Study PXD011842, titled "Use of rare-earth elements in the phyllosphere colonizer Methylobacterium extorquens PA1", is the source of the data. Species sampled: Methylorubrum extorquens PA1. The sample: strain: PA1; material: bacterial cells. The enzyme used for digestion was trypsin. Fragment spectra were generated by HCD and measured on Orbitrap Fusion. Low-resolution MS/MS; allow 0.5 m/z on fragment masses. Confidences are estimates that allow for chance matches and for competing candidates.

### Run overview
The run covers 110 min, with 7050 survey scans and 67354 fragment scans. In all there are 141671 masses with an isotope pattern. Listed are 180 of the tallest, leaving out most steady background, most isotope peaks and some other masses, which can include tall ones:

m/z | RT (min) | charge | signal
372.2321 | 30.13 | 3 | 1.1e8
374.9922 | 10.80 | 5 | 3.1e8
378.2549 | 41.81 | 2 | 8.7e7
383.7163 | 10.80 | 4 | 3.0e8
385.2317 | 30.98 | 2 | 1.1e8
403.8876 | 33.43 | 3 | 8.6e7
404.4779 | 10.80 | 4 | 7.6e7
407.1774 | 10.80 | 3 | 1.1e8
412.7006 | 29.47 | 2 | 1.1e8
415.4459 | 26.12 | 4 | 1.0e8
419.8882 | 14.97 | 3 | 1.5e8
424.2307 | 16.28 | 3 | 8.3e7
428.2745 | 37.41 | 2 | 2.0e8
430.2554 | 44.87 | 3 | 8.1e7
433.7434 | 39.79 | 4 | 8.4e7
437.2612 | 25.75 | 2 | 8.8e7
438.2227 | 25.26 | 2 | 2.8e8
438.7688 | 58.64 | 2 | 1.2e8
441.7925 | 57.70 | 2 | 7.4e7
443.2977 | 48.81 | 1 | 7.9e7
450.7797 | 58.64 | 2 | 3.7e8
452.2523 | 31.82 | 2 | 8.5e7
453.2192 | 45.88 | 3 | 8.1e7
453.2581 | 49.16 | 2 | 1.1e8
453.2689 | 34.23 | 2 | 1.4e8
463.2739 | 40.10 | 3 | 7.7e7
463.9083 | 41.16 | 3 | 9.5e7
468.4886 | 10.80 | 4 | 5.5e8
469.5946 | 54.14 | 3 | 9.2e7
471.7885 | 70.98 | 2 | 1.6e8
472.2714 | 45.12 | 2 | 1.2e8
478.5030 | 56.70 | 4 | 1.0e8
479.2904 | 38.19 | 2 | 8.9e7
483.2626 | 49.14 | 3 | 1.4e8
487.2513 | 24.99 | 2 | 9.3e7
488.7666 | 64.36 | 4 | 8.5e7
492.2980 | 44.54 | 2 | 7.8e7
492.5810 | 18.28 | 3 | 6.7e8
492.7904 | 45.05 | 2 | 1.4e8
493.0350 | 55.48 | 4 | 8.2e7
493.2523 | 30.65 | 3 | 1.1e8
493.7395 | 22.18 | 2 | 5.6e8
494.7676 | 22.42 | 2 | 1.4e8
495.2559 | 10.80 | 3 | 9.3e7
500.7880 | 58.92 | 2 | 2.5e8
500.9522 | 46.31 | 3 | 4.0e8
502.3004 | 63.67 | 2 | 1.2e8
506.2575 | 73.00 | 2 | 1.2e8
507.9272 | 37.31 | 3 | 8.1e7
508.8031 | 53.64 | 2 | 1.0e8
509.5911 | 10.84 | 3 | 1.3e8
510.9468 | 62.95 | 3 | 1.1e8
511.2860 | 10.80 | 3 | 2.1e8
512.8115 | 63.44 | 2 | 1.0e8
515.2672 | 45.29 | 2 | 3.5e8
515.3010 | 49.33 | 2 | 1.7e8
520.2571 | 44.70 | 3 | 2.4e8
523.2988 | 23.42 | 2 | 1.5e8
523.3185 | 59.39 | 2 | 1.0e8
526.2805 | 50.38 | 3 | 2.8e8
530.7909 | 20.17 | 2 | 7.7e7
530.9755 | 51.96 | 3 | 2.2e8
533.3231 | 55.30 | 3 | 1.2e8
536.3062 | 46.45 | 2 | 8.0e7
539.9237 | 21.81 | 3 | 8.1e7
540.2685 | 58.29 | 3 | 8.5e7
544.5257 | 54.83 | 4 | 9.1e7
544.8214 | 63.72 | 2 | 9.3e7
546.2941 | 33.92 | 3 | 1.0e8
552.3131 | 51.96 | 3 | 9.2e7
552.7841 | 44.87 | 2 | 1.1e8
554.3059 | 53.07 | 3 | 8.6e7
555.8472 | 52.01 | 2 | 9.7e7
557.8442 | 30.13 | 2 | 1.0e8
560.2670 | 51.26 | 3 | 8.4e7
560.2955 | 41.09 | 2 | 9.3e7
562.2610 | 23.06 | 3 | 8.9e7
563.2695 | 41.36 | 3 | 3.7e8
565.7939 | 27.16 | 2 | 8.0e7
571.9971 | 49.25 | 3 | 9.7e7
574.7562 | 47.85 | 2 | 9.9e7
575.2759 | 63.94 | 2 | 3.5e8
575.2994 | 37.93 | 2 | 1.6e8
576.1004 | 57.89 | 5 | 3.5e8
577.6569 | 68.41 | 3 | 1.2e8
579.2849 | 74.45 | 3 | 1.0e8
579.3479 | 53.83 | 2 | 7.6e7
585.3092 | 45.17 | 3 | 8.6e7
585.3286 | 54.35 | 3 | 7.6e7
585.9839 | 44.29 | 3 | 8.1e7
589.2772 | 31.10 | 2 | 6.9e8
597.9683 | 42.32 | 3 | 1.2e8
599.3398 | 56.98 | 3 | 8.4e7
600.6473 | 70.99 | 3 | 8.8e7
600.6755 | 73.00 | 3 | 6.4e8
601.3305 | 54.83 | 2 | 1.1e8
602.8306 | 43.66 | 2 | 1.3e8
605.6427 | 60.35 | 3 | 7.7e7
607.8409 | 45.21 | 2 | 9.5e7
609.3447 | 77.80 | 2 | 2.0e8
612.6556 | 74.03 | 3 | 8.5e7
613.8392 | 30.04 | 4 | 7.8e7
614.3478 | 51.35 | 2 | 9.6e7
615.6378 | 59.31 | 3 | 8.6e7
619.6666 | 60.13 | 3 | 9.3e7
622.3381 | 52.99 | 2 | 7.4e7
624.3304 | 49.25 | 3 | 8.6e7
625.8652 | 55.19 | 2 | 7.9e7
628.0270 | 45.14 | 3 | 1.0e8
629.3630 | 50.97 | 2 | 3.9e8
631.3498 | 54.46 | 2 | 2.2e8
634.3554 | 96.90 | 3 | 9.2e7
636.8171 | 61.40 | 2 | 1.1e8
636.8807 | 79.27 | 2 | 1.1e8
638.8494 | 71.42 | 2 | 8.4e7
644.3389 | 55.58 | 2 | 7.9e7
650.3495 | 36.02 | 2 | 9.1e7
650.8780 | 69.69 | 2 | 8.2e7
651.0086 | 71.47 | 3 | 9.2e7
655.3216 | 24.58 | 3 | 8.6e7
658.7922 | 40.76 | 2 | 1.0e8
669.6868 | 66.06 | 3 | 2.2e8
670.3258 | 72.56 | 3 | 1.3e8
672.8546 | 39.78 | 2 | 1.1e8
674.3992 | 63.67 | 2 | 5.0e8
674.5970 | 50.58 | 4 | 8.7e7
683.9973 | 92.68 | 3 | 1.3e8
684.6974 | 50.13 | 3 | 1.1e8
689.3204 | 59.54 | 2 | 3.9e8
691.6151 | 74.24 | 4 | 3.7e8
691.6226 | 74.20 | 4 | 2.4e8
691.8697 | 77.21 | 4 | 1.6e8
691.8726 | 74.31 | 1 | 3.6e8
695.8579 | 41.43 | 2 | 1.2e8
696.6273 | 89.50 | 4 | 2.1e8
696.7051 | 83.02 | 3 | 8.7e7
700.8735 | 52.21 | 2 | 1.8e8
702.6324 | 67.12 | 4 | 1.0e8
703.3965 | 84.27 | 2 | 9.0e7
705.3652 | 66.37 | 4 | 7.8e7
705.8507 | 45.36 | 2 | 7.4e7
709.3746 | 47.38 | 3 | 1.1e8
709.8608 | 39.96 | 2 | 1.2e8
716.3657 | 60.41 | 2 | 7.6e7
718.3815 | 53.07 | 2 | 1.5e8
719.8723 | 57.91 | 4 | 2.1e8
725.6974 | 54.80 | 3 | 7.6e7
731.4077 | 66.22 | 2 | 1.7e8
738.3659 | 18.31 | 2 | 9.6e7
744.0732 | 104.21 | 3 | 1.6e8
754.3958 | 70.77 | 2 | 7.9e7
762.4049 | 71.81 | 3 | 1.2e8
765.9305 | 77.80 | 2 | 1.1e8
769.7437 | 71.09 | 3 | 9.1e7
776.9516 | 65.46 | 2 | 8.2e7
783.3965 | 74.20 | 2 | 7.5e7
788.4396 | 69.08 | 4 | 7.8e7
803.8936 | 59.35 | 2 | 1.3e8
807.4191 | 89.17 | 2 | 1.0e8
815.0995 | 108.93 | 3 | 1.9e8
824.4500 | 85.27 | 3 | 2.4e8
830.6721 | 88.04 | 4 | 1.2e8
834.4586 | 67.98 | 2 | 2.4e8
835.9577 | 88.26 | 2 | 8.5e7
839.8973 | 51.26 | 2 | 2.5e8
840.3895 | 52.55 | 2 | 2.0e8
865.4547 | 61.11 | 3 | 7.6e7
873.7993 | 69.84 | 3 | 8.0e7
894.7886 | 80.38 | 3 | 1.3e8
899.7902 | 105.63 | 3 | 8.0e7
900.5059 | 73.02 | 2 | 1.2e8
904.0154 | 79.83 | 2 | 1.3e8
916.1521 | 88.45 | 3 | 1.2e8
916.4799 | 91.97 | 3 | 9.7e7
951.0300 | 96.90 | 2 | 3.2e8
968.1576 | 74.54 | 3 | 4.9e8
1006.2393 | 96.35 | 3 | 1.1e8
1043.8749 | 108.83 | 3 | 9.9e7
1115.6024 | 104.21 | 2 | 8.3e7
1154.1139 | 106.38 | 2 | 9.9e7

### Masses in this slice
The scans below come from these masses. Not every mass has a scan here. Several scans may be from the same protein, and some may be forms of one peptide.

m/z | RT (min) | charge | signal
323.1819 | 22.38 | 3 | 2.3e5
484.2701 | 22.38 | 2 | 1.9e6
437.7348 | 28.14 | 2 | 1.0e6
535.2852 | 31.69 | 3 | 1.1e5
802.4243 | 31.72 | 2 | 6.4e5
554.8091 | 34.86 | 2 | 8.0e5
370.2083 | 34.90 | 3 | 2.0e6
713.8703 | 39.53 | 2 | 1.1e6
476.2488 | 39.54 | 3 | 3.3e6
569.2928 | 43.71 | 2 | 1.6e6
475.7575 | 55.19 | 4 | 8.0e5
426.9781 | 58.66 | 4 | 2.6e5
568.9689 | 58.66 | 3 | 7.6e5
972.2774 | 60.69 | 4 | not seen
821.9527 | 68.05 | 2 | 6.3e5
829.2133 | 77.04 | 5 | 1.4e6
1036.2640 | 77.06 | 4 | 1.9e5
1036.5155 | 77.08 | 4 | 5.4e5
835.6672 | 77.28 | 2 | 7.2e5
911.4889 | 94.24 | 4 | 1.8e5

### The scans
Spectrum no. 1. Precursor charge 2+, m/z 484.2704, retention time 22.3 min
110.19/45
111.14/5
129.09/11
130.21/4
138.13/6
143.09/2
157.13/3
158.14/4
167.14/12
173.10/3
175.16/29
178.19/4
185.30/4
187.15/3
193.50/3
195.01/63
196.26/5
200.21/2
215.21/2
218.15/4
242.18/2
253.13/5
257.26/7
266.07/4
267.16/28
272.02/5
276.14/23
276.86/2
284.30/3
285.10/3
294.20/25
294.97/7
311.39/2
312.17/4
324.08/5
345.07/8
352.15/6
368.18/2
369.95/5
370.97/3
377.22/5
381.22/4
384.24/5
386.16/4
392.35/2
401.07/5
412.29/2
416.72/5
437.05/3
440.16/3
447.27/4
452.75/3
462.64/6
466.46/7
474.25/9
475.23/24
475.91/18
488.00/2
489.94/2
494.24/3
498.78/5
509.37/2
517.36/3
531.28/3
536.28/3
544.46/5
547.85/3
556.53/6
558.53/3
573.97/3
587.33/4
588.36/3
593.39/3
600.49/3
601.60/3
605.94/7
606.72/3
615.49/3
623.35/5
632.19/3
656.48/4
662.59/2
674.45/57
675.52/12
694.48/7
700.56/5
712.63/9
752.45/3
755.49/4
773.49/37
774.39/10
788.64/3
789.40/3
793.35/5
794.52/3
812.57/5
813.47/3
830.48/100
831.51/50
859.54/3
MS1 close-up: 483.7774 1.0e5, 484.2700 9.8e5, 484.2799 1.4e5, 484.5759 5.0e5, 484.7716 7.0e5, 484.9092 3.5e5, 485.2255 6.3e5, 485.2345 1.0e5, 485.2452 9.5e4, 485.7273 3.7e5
What it could be: {"HGVSLEAVR": "99%"}
Source protein: SHOCT domain-containing protein (TK0001_2605, A0A2N9APB2, Methylorubrum extorquens)
Assigned peaks: 157.13 -> y1-H2O, 158.14 -> y1-NH3, 167.14 -> a2, 175.16 -> y1, 195.01 -> b2, 276.14 -> b3-H2O, 294.20 -> b3, 345.07 -> y3, 381.22 -> b4, 474.25 -> y4, 475.23 -> parent-H2O 2+, 494.24 -> b5, 623.35 -> b6, 674.45 -> y6, 675.52 -> y6 iso1, 694.48 -> b7, 755.49 -> y7-H2O, 773.49 -> y7, 774.39 -> y7 iso1, 830.48 -> y8, 831.51 -> y8 iso1

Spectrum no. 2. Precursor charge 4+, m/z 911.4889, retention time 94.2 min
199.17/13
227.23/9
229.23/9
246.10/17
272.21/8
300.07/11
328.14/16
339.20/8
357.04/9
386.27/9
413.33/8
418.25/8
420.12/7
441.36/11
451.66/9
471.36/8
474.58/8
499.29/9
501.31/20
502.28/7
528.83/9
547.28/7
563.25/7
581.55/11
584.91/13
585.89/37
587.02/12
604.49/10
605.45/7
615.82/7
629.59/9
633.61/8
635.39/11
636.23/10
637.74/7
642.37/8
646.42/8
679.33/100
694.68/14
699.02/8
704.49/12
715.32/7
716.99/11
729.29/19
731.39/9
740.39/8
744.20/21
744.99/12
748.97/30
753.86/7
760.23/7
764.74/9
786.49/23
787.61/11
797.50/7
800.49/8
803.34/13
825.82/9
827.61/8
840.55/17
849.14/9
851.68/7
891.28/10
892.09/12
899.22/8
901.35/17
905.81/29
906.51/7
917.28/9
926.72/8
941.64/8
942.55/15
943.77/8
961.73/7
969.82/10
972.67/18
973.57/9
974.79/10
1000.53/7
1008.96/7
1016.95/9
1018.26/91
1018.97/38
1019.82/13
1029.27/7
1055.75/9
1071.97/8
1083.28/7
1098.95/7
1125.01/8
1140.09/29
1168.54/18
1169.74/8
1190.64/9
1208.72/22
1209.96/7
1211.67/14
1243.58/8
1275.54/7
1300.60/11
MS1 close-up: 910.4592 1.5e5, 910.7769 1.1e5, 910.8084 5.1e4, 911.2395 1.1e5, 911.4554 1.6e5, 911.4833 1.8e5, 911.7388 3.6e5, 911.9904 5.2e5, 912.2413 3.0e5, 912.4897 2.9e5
What it could be: {"LLPTTRPYLLPMVLPQLC[Carbamidomethyl]EGAAPSGAHIVEWGR": "99%"}
Source protein: Acyl-homoserine-lactone synthase (KEC54_25910, A0AAX3WDN6, Methylorubrum extorquens)
Assigned peaks: 199.17 -> a2, 227.23 -> b2, 418.25 -> y3, 547.28 -> y4, 584.91 -> b10 2+, 633.61 -> b11 2+, 646.42 -> y5, 679.33 -> y19 3+, 699.02 -> b12 2+, 704.49 -> y14 2+, 716.99 -> y20 3+, 849.14 -> y16 2+, 901.35 -> y25 3+, 905.81 -> y17 2+, 942.55 -> b8, 969.82 -> y18 2+, 1008.96 -> y19-H2O 2+, 1018.26 -> y19 2+, 1055.75 -> b9, 1168.54 -> b10, 1190.64 -> y11-H2O, 1208.72 -> y11

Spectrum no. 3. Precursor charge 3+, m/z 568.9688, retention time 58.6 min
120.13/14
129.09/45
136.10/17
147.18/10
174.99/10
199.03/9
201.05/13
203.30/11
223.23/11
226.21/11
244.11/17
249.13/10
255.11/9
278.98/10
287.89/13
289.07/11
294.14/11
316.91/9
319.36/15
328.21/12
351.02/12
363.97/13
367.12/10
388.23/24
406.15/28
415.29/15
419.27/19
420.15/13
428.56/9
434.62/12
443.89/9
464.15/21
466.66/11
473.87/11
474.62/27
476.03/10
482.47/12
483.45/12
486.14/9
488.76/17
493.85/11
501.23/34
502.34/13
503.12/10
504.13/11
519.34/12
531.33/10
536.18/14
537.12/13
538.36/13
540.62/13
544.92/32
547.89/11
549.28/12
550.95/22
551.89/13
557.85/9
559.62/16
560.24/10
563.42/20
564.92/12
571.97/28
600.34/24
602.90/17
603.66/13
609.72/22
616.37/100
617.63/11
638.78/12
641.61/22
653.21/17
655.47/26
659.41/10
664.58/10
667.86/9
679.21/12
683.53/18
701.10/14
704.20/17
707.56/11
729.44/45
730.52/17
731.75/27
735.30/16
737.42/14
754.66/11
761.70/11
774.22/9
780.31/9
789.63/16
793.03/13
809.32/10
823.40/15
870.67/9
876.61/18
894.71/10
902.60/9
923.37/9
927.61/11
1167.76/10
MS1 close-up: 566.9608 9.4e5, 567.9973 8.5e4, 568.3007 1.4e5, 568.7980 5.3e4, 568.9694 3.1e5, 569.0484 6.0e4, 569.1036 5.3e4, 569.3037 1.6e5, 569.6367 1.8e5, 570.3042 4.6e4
What it could be: {"GADKEAKEFLDLVNR": "99%"}
Source protein: Ribosome-binding ATPase YchF (ychF, A0AAX3W8B4, Methylorubrum extorquens)
Assigned peaks: 120.13 -> immonium F, 129.09 -> b2, 244.11 -> b3, 388.23 -> y3, 415.29 -> b8 2+, 488.76 -> b9 2+, 501.23 -> b5 or y4, 602.90 -> y10 2+ or b11 2+, 616.37 -> y5, 659.41 -> b12 2+, 729.44 -> y6, 730.52 -> y6 iso1

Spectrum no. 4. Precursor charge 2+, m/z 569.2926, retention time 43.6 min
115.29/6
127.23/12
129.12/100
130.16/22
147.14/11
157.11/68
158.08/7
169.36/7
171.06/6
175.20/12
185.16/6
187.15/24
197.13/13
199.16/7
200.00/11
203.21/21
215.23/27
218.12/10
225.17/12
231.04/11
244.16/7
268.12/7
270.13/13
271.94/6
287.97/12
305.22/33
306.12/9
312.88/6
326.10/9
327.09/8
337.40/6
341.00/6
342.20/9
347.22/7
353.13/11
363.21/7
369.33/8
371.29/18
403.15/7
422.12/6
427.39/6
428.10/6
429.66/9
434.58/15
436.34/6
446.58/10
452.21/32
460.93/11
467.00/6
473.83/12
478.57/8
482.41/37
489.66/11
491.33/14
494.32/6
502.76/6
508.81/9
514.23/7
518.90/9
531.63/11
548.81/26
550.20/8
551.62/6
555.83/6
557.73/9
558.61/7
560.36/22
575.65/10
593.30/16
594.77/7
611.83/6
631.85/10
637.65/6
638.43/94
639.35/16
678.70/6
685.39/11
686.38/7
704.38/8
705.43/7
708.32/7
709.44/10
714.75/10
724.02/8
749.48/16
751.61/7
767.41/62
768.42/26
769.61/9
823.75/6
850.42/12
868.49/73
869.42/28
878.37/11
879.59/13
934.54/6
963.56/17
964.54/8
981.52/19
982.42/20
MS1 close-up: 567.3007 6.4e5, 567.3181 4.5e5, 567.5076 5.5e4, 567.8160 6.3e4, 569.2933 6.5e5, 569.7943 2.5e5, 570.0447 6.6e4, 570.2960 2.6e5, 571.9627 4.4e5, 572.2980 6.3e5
What it could be: {"GVLTEGEFSAK": "99%"}
Source protein: SHOCT domain-containing protein (TK0001_2605, A0A2N9APB2, Methylorubrum extorquens)
Assigned peaks: 129.12 -> a2, 147.14 -> y1, 157.11 -> b2, 218.12 -> y2, 270.13 -> b3, 305.22 -> y3, 371.29 -> b4, 452.21 -> y4, 482.41 -> y9-H2O 2+ or b5-H2O, 491.33 -> y9 2+, 560.36 -> parent-H2O 2+, 638.43 -> y6, 639.35 -> y6 iso1, 686.38 -> b7, 767.41 -> y7, 768.42 -> y7 iso1, 850.42 -> y8-H2O, 868.49 -> y8, 869.42 -> y8 iso1, 963.56 -> y9-H2O or a10, 981.52 -> y9

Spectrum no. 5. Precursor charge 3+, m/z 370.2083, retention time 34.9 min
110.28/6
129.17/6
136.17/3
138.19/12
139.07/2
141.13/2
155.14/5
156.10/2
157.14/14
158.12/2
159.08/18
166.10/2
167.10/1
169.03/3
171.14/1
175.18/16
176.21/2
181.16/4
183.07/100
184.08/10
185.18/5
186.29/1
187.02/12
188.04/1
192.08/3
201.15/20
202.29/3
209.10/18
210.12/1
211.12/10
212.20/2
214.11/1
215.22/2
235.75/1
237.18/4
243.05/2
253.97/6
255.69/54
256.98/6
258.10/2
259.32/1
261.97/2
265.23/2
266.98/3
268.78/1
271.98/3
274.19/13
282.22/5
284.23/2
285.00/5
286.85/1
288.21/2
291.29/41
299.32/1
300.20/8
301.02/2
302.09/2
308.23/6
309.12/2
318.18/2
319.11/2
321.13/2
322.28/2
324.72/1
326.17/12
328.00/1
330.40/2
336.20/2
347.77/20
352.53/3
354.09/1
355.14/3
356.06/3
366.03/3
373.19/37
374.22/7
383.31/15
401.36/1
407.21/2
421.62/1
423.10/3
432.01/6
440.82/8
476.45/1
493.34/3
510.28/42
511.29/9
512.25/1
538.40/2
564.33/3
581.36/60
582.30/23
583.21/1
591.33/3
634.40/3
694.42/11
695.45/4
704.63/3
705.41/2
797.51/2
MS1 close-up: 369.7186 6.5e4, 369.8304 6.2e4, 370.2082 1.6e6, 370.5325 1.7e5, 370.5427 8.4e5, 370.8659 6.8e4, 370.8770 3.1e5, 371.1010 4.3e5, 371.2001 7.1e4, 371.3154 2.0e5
What it could be: {"EVDAIAHVVR": "99%"}
Source protein: Ribosome-binding ATPase YchF (ychF, A0AAX3W8B4, Methylorubrum extorquens)
Assigned peaks: 157.14 -> y1-H2O, 175.18 -> y1, 201.15 -> a2, 211.12 -> b2-H2O, 255.69 -> y4 2+ or b5-H2O 2+, 274.19 -> y2, 291.29 -> y5 2+, 300.20 -> b6 2+, 326.17 -> b3-H2O, 347.77 -> y6 2+, 373.19 -> y3, 374.22 -> y3 iso1, 383.31 -> y7 2+, 440.82 -> y8 2+, 510.28 -> y4, 511.29 -> y4 iso1, 581.36 -> y5, 582.30 -> y5 iso1, 694.42 -> y6, 695.45 -> y6 iso1

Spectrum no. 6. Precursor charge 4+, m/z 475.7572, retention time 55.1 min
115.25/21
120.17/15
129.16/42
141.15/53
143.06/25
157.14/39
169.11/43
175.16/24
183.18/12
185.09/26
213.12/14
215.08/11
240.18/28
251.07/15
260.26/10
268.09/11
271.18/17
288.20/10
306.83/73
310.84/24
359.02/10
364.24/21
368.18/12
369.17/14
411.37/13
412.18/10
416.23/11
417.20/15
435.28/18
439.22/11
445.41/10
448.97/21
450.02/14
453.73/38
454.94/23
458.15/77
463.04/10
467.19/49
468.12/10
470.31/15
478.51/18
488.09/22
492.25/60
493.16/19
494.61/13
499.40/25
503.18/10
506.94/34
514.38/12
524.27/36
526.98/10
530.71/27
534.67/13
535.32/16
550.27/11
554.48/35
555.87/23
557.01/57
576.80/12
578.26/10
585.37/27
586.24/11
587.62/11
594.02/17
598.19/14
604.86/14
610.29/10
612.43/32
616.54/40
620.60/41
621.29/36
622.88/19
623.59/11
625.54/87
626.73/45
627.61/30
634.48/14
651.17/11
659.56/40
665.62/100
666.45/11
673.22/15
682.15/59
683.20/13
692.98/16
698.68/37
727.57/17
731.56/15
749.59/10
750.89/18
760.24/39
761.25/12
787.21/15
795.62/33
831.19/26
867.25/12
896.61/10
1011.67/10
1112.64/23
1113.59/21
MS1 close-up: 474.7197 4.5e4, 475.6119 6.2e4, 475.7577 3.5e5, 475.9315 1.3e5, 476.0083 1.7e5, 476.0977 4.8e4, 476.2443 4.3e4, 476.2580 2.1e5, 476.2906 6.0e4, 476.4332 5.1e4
What it could be: {"APAAAGVIHTDFEKGFIR": "99%"}
Source protein: Ribosome-binding ATPase YchF (ychF, A0AAX3W8B4, Methylorubrum extorquens)
Assigned peaks: 120.17 -> immonium F, 141.15 -> a2, 157.14 -> y1-H2O, 169.11 -> b2, 175.16 -> y1, 240.18 -> b3, 271.18 -> y2-NH3, 288.20 -> y2, 364.24 -> b5-H2O, 435.28 -> y3, 439.22 -> b6, 445.41 -> b10 2+, 492.25 -> y4, 493.16 -> y4 iso1, 554.48 -> y15 3+, 557.01 -> y9 2+, 620.60 -> y5, 625.54 -> y10 2+, 682.15 -> y11 2+, 731.56 -> y12 2+, 749.59 -> y6, 760.24 -> y13 2+, 795.62 -> y14 2+, 831.19 -> y15 2+, 896.61 -> y7, 1011.67 -> y8, 1112.64 -> y9

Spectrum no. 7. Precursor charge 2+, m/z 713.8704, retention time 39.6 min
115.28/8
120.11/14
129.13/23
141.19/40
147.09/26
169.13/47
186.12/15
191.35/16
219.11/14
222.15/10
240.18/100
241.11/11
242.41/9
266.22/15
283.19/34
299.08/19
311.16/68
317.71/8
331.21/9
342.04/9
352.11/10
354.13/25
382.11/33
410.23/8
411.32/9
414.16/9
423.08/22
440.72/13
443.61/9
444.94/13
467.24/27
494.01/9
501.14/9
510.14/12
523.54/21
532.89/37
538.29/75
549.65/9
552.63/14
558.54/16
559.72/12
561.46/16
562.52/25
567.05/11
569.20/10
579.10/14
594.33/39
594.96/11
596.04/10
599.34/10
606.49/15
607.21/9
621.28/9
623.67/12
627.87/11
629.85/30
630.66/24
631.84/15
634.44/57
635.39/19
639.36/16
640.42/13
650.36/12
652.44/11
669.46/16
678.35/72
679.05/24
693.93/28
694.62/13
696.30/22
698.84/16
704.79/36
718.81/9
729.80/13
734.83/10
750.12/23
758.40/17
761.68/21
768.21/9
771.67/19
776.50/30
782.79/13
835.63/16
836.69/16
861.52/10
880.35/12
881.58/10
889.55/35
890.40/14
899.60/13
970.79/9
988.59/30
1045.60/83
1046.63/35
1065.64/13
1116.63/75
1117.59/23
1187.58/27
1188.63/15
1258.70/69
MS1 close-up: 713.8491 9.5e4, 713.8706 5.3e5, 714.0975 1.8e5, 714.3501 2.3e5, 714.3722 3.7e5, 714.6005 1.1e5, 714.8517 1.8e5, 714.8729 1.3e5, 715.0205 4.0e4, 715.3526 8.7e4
Compared with scan 6, the neutral mass is about 473.27 Da lighter. Shared peaks include scan 6's b2 and b3. Shifted by that mass, divided by the ion's charge: that scan's y5 to 147.09 (y1 here), y9 to 639.36 (y5 here), y13 2+ to 523.54 (y9 2+ here), y15 2+ to 594.33 (y11 2+ here).
What it could be: {"APAAAGVIHTDFEK": "99%"}
Source protein: Ribosome-binding ATPase YchF (ychF, A0AAX3W8B4, Methylorubrum extorquens)
Assigned peaks: 120.11 -> immonium F, 129.13 -> y1-H2O, 141.19 -> a2, 147.09 -> y1, 169.13 -> b2, 222.15 -> b3-H2O, 240.18 -> b3, 283.19 -> a4, 311.16 -> b4, 382.11 -> b5, 411.32 -> a6, 523.54 -> y9 2+, 538.29 -> y4 or b7, 594.33 -> y11 2+, 621.28 -> y5-H2O, 629.85 -> y12 2+, 639.36 -> y5, 678.35 -> y13 2+, 704.79 -> parent-H2O 2+, 758.40 -> y6-H2O, 776.50 -> y6, 889.55 -> y7 or b10, 988.59 -> y8, 1045.60 -> y9, 1046.63 -> y9 iso1, 1116.63 -> y10, 1117.59 -> y10 iso1, 1187.58 -> y11, 1188.63 -> y11 iso1, 1258.70 -> y12

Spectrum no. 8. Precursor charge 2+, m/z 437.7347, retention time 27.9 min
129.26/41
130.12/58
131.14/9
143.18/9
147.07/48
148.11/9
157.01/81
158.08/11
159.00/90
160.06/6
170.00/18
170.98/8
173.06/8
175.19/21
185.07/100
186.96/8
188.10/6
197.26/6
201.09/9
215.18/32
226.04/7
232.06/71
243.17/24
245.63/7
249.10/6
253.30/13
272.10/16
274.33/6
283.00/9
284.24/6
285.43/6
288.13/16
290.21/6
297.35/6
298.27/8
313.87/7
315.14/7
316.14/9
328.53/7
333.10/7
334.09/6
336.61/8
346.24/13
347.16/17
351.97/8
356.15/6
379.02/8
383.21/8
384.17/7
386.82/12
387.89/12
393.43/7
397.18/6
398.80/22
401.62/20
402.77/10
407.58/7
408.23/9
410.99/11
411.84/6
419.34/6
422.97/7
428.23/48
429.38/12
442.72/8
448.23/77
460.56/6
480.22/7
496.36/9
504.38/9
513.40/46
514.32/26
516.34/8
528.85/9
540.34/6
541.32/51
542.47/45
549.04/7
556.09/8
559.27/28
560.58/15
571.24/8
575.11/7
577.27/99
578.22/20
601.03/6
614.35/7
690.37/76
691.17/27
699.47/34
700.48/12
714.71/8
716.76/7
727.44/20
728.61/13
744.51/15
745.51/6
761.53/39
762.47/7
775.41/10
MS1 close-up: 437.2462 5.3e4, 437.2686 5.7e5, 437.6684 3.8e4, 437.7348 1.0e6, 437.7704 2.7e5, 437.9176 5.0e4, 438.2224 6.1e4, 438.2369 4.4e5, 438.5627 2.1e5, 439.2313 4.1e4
What it could be: {"LAIETDGR": "99%"}
Source protein: SHOCT domain-containing protein (TK0001_2605, A0A2N9APB2, Methylorubrum extorquens)
Assigned peaks: 157.01 -> a2 or y1-H2O, 175.19 -> y1, 185.07 -> b2, 232.06 -> y2, 298.27 -> b3, 347.16 -> y3, 448.23 -> y4, 559.27 -> y5-H2O, 577.27 -> y5, 578.22 -> y5 iso1, 690.37 -> y6, 761.53 -> y7, 762.47 -> y7 iso1

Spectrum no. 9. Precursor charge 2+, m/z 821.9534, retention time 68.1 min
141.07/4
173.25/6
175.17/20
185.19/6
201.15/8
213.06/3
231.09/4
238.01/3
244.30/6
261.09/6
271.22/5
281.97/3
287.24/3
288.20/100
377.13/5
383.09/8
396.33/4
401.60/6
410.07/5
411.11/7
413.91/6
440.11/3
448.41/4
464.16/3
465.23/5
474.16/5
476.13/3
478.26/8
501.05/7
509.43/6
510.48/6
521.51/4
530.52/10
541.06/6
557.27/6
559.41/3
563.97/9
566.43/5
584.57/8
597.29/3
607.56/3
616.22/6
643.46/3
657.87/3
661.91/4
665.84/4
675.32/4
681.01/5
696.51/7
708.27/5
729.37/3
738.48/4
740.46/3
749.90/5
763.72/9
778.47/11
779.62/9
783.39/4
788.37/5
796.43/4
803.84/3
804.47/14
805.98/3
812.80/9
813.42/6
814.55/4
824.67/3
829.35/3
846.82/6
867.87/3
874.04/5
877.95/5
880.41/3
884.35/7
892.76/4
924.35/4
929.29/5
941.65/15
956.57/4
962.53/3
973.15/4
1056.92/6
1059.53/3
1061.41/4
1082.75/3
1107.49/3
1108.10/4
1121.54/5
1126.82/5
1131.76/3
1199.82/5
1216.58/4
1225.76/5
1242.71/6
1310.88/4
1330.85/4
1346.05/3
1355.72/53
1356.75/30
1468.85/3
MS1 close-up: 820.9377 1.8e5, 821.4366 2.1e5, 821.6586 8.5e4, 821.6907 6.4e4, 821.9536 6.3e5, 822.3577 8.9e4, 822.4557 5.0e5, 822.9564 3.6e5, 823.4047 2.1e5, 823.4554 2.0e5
What it could be: unknown

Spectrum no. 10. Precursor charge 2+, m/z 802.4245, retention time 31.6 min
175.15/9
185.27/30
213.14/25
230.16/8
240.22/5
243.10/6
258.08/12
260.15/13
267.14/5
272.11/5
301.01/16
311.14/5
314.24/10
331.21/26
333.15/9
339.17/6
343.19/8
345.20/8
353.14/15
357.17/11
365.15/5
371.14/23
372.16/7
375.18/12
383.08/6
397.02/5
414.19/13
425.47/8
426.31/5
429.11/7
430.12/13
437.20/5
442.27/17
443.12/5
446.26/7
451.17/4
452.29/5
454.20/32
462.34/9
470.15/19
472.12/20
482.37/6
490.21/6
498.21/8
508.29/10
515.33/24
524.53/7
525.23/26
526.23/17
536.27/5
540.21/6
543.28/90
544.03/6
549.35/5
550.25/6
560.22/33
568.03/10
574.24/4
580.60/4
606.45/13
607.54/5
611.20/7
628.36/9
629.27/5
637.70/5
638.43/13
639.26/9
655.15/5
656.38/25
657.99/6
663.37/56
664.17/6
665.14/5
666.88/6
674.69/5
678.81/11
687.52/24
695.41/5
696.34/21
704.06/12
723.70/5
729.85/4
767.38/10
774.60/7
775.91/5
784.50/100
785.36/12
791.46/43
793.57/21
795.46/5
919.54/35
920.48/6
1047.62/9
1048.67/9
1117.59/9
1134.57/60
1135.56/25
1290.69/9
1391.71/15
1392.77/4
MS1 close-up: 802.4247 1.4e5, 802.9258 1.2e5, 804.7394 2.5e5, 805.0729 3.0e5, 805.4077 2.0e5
What it could be: {"LVTGVSQQQGGSSSLR": "99%"}
Source protein: SHOCT domain-containing protein (TK0001_2605, A0A2N9APB2, Methylorubrum extorquens)
Assigned peaks: 175.15 -> y1, 185.27 -> a2, 213.14 -> b2, 314.24 -> b3, 343.19 -> a4, 353.14 -> b4-H2O, 357.17 -> y3-H2O, 371.14 -> b4, 372.16 -> b4 iso1, 375.18 -> y3, 442.27 -> a5, 452.29 -> b5-H2O, 462.34 -> y4, 549.35 -> y5, 568.03 -> y11 2+, 606.45 -> y6, 607.54 -> y6 iso1, 663.37 -> y7, 687.52 -> y14-H2O 2+, 696.34 -> y14 2+, 791.46 -> y8, 793.57 -> parent-H2O 2+, 795.46 -> b8-H2O, 919.54 -> y9, 920.48 -> y9 iso1, 1047.62 -> y10, 1117.59 -> y11-NH3, 1134.57 -> y11, 1135.56 -> y11 iso1, 1290.69 -> y13, 1391.71 -> y14, 1392.77 -> y14 iso1

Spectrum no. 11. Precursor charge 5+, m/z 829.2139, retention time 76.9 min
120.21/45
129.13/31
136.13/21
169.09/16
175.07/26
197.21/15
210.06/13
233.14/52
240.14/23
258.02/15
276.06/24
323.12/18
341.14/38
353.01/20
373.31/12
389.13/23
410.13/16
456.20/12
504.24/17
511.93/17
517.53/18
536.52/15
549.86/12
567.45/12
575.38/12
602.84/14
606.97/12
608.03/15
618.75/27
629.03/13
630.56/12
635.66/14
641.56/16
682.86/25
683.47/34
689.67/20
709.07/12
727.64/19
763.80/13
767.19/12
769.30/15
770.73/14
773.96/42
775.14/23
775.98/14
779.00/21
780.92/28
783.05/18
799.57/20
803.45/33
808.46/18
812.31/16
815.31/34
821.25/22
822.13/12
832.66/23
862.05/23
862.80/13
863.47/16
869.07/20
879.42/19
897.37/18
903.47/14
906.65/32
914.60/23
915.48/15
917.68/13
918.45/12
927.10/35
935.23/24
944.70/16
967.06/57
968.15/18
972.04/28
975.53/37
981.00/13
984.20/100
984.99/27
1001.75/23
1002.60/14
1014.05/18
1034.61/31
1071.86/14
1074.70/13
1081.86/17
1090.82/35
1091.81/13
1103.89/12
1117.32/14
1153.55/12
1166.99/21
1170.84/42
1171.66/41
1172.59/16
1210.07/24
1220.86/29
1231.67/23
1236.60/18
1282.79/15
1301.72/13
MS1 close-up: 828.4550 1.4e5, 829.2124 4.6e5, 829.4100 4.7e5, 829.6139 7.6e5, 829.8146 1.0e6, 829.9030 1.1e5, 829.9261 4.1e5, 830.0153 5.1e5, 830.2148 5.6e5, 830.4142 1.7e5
What it could be: {"LFQQLGLMTAKPVLYVC[Carbamidomethyl]NVDEGDADKGNDKSQAVFDR": "99%"}
Source protein: Ribosome-binding ATPase YchF (ychF, A0AAX3W8B4, Methylorubrum extorquens)
Assigned peaks: 120.21 -> immonium F, 136.13 -> immonium Y, 175.07 -> y1, 233.14 -> a2, 389.13 -> b3, 630.56 -> b5, 984.20 -> y18 2+, 1090.82 -> y20 2+, 1170.84 -> y21 2+, 1231.67 -> b11, 1236.60 -> y11, 1301.72 -> y23 2+

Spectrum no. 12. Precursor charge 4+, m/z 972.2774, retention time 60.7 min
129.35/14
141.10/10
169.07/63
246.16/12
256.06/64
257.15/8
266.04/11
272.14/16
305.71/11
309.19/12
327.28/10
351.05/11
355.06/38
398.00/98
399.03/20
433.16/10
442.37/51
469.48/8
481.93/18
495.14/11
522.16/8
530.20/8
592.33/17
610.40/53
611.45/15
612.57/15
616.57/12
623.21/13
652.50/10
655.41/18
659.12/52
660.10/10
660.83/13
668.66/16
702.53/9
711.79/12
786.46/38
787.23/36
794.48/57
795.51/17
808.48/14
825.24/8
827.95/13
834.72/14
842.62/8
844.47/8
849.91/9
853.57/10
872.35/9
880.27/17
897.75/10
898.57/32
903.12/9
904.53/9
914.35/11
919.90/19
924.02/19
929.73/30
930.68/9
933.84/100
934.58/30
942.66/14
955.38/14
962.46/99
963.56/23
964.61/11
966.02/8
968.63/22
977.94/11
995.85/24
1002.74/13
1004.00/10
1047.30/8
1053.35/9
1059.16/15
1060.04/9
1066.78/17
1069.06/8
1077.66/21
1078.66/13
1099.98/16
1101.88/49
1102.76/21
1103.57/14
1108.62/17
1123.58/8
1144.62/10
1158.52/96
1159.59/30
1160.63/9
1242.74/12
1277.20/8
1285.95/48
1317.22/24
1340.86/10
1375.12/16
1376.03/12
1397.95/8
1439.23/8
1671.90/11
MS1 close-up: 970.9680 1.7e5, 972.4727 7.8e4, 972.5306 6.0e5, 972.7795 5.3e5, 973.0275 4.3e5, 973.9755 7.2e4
What it could be: {"LNPTALALMTAIVEWGLPRGITSFISEMPTSWILR as its M+1 isotope": "15%", "QKSVVQVQQAEVVPQAEVLPQAEIASQSALAIEEIR": "15%", "something else": "70%"}
The evidence is split between these peptides.
Source protein: Acyl-homoserine-lactone synthase (KEC54_25910, A0AAX3WDN6, Methylorubrum extorquens), if the peptide is right
Assigned peaks, assuming the first: 592.33 -> b6-H2O, 610.40 -> b6, 611.45 -> b6 iso1, 794.48 -> b8, 795.51 -> b8 iso1, 834.72 -> y14 2+, 872.35 -> y7, 1053.35 -> b20 2+, 1069.06 -> y28 3+, 1277.20 -> b24 2+

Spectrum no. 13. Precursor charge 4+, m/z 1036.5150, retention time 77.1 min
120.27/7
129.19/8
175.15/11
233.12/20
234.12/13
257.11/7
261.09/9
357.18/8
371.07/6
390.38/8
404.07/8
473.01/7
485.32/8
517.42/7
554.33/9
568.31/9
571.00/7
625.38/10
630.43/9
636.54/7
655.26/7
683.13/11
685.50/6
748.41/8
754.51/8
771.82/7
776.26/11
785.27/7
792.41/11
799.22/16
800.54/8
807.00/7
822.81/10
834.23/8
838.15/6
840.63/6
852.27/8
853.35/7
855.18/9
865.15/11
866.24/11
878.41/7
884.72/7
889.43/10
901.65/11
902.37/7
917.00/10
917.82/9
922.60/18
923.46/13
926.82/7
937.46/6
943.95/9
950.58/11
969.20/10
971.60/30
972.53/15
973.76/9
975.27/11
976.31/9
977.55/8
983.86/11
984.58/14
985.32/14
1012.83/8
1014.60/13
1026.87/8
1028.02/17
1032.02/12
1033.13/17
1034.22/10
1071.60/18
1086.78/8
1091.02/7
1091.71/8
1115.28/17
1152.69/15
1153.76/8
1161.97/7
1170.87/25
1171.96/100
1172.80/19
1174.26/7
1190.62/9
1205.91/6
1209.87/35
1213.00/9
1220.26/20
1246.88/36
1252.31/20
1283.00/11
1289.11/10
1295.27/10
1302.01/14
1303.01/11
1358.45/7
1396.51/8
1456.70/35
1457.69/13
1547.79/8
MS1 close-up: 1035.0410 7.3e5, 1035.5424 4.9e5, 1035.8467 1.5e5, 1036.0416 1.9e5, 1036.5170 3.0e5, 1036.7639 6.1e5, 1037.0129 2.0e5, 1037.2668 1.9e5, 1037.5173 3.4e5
Relative to scan 11, the neutral mass is about 1.00 Da heavier. The peaks in common include scan 11's b5, y1, y18 2+, y20 2+, y21 2+ and y23 2+.
What it could be: {"LFQQLGLMTAKPVLYVC[Carbamidomethyl]NVDEGDADKGN[Deamidated]DKSQAVFDR": "65%", "LFQQLGLMTAKPVLYVC[Carbamidomethyl]N[Deamidated]VDEGDADKGNDKSQAVFDR": "15%", "something else": "20%"}
The doubt is over which residue is modified.
Source protein: Ribosome-binding ATPase YchF (ychF, A0AAX3W8B4, Methylorubrum extorquens), if the peptide is right
Assigned peaks, assuming the first: 120.27 -> immonium F, 175.15 -> y1, 233.12 -> a2, 261.09 -> b2, 371.07 -> b3-H2O, 517.42 -> b4, 630.43 -> b5, 800.54 -> b7, 834.23 -> y15 2+, 950.58 -> y8, 971.60 -> y26 3+, 984.58 -> y18 2+, 1014.60 -> b9-H2O or y27 3+, 1091.02 -> y20 2+, 1161.97 -> y21-H2O 2+, 1170.87 -> y21 2+, 1171.96 -> y32 3+, 1209.87 -> y33 3+, 1295.27 -> y35 3+, 1302.01 -> y23 2+, 1456.70 -> y26 2+

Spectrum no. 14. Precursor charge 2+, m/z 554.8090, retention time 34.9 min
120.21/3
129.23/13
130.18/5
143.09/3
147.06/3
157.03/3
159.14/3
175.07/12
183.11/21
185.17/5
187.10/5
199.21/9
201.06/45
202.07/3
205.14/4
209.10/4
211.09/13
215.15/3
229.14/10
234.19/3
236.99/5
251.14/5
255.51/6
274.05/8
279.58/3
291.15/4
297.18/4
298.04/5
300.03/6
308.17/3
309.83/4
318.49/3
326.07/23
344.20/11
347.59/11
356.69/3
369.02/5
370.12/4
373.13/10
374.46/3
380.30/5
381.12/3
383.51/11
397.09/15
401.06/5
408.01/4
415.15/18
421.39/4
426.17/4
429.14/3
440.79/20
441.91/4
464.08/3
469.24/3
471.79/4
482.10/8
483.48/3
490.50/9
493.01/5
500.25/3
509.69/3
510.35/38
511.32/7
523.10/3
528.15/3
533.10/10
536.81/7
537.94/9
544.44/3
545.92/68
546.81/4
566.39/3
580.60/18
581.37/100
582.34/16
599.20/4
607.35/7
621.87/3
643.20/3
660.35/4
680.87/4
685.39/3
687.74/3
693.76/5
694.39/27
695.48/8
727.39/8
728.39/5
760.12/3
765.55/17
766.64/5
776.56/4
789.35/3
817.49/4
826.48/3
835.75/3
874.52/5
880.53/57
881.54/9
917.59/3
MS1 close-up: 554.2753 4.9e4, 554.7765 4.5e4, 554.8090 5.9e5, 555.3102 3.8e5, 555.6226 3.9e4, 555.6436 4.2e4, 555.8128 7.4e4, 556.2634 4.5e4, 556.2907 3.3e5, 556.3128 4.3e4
Same neutral mass as scan 5, in a different charge state and at about the same time. Shared peaks include that scan's y1, y3, y4, y5, y6, y7 2+ and y8 2+.
What it could be: {"EVDAIAHVVR": "99%"}
Source protein: Ribosome-binding ATPase YchF (ychF, A0AAX3W8B4, Methylorubrum extorquens)
Assigned peaks: 175.07 -> y1, 201.06 -> a2, 211.09 -> b2-H2O, 229.14 -> b2, 326.07 -> b3-H2O, 344.20 -> b3, 373.13 -> y3, 383.51 -> y7 2+, 397.09 -> b4-H2O, 415.15 -> b4, 440.79 -> y8 2+, 490.50 -> y9 2+, 510.35 -> y4, 511.32 -> y4 iso1, 545.92 -> parent-H2O 2+, 581.37 -> y5, 582.34 -> y5 iso1, 694.39 -> y6, 695.48 -> y6 iso1, 765.55 -> y7, 766.64 -> y7 iso1, 817.49 -> b8-H2O, 880.53 -> y8, 881.54 -> y8 iso1

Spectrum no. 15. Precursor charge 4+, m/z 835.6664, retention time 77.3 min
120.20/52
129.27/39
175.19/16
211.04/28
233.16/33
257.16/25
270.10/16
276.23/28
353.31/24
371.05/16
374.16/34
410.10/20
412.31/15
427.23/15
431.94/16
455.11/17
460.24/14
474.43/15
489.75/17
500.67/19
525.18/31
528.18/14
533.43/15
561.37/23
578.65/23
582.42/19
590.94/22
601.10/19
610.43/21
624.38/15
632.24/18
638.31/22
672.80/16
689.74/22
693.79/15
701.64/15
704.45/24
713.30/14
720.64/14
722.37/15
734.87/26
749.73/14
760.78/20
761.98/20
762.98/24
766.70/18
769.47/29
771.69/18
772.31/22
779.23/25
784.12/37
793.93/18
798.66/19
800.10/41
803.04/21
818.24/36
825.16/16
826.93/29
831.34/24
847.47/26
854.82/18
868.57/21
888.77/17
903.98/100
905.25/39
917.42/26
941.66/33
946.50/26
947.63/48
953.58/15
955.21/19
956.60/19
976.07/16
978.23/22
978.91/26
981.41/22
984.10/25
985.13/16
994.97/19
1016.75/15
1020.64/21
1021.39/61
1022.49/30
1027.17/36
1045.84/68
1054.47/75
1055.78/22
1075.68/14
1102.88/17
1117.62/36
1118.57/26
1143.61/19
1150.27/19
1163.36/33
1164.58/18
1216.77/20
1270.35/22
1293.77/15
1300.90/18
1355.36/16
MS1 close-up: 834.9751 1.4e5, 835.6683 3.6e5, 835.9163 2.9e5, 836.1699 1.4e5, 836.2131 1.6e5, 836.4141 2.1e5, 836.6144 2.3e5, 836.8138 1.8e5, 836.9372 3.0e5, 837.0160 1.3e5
What it could be: {"LFQQLGLMTAKPVLYVC[Carbamidomethyl]NVDEGDADKGNDK as its M+1 isotope": "99%"}
Source protein: Ribosome-binding ATPase YchF (ychF, A0AAX3W8B4, Methylorubrum extorquens)
Assigned peaks: 120.20 -> immonium F, 233.16 -> a2, 374.16 -> y7 2+, 431.94 -> y8 2+, 561.37 -> y5, 582.42 -> y11 2+, 818.24 -> y15 2+, 903.98 -> y25 3+, 941.66 -> y26 3+, 956.60 -> y17 2+, 1027.17 -> y28 3+, 1054.47 -> y19 2+, 1163.36 -> y11, 1270.35 -> y23 2+, 1355.36 -> y25 2+

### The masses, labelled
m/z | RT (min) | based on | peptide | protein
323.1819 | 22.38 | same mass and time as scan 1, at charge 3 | HGVSLEAVR | SHOCT domain-containing protein (A0A2N9APB2)
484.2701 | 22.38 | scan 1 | HGVSLEAVR | SHOCT domain-containing protein (A0A2N9APB2)
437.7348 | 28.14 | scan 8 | LAIETDGR | SHOCT domain-containing protein (A0A2N9APB2)
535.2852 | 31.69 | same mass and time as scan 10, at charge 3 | LVTGVSQQQGGSSSLR | SHOCT domain-containing protein (A0A2N9APB2)
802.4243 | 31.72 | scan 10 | LVTGVSQQQGGSSSLR | SHOCT domain-containing protein (A0A2N9APB2)
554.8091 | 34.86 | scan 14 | EVDAIAHVVR | ychF
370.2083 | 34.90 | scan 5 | EVDAIAHVVR | ychF
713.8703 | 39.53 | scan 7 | APAAAGVIHTDFEK | ychF
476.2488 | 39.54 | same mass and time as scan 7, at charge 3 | APAAAGVIHTDFEK | ychF
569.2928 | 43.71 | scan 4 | GVLTEGEFSAK | SHOCT domain-containing protein (A0A2N9APB2)
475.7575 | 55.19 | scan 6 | APAAAGVIHTDFEKGFIR | ychF
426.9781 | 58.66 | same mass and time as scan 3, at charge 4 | GADKEAKEFLDLVNR | ychF
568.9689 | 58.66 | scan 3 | GADKEAKEFLDLVNR | ychF
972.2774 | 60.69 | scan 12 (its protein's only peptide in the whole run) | LNPTALALMTAIVEWGLPRGITSFISEMPTSWILR as its M+1 isotope (only a guess) | Acyl-homoserine-lactone synthase (A0AAX3WDN6), if the peptide is right (rests on one peptide)
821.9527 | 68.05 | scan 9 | unassigned | -
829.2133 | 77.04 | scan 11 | LFQQLGLMTAKPVLYVC[Carbamidomethyl]NVDEGDADKGNDKSQAVFDR | ychF
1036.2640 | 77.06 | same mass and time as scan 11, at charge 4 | LFQQLGLMTAKPVLYVC[Carbamidomethyl]NVDEGDADKGNDKSQAVFDR | ychF
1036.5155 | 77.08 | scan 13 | LFQQLGLMTAKPVLYVC[Carbamidomethyl]NVDEGDADKGN[Deamidated]DKSQAVFDR (uncertain) | ychF, if the peptide is right
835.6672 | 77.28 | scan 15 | LFQQLGLMTAKPVLYVC[Carbamidomethyl]NVDEGDADKGNDK as its M+1 isotope | ychF
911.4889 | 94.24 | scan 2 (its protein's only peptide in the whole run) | LLPTTRPYLLPMVLPQLC[Carbamidomethyl]EGAAPSGAHIVEWGR | Acyl-homoserine-lactone synthase (A0AAX3WDN6) (rests on one peptide)

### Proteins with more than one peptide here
- Scans 1, 4, 8 and 10: 4 peptides of SHOCT domain-containing protein (TK0001_2605, A0A2N9APB2, Methylorubrum extorquens). These scans cover residues 19-27, 127-134, 144-159 and 248-258 of its 266 residues.
- Scans 3, 5, 6, 7, 11, 14 and 15: 6 peptides of Ribosome-binding ATPase YchF (ychF, A0AAX3W8B4, Methylorubrum extorquens). These scans cover residues 97-106, 154-168, 191-227 and 303-320 of its 365 residues. Scan 13 may belong here too.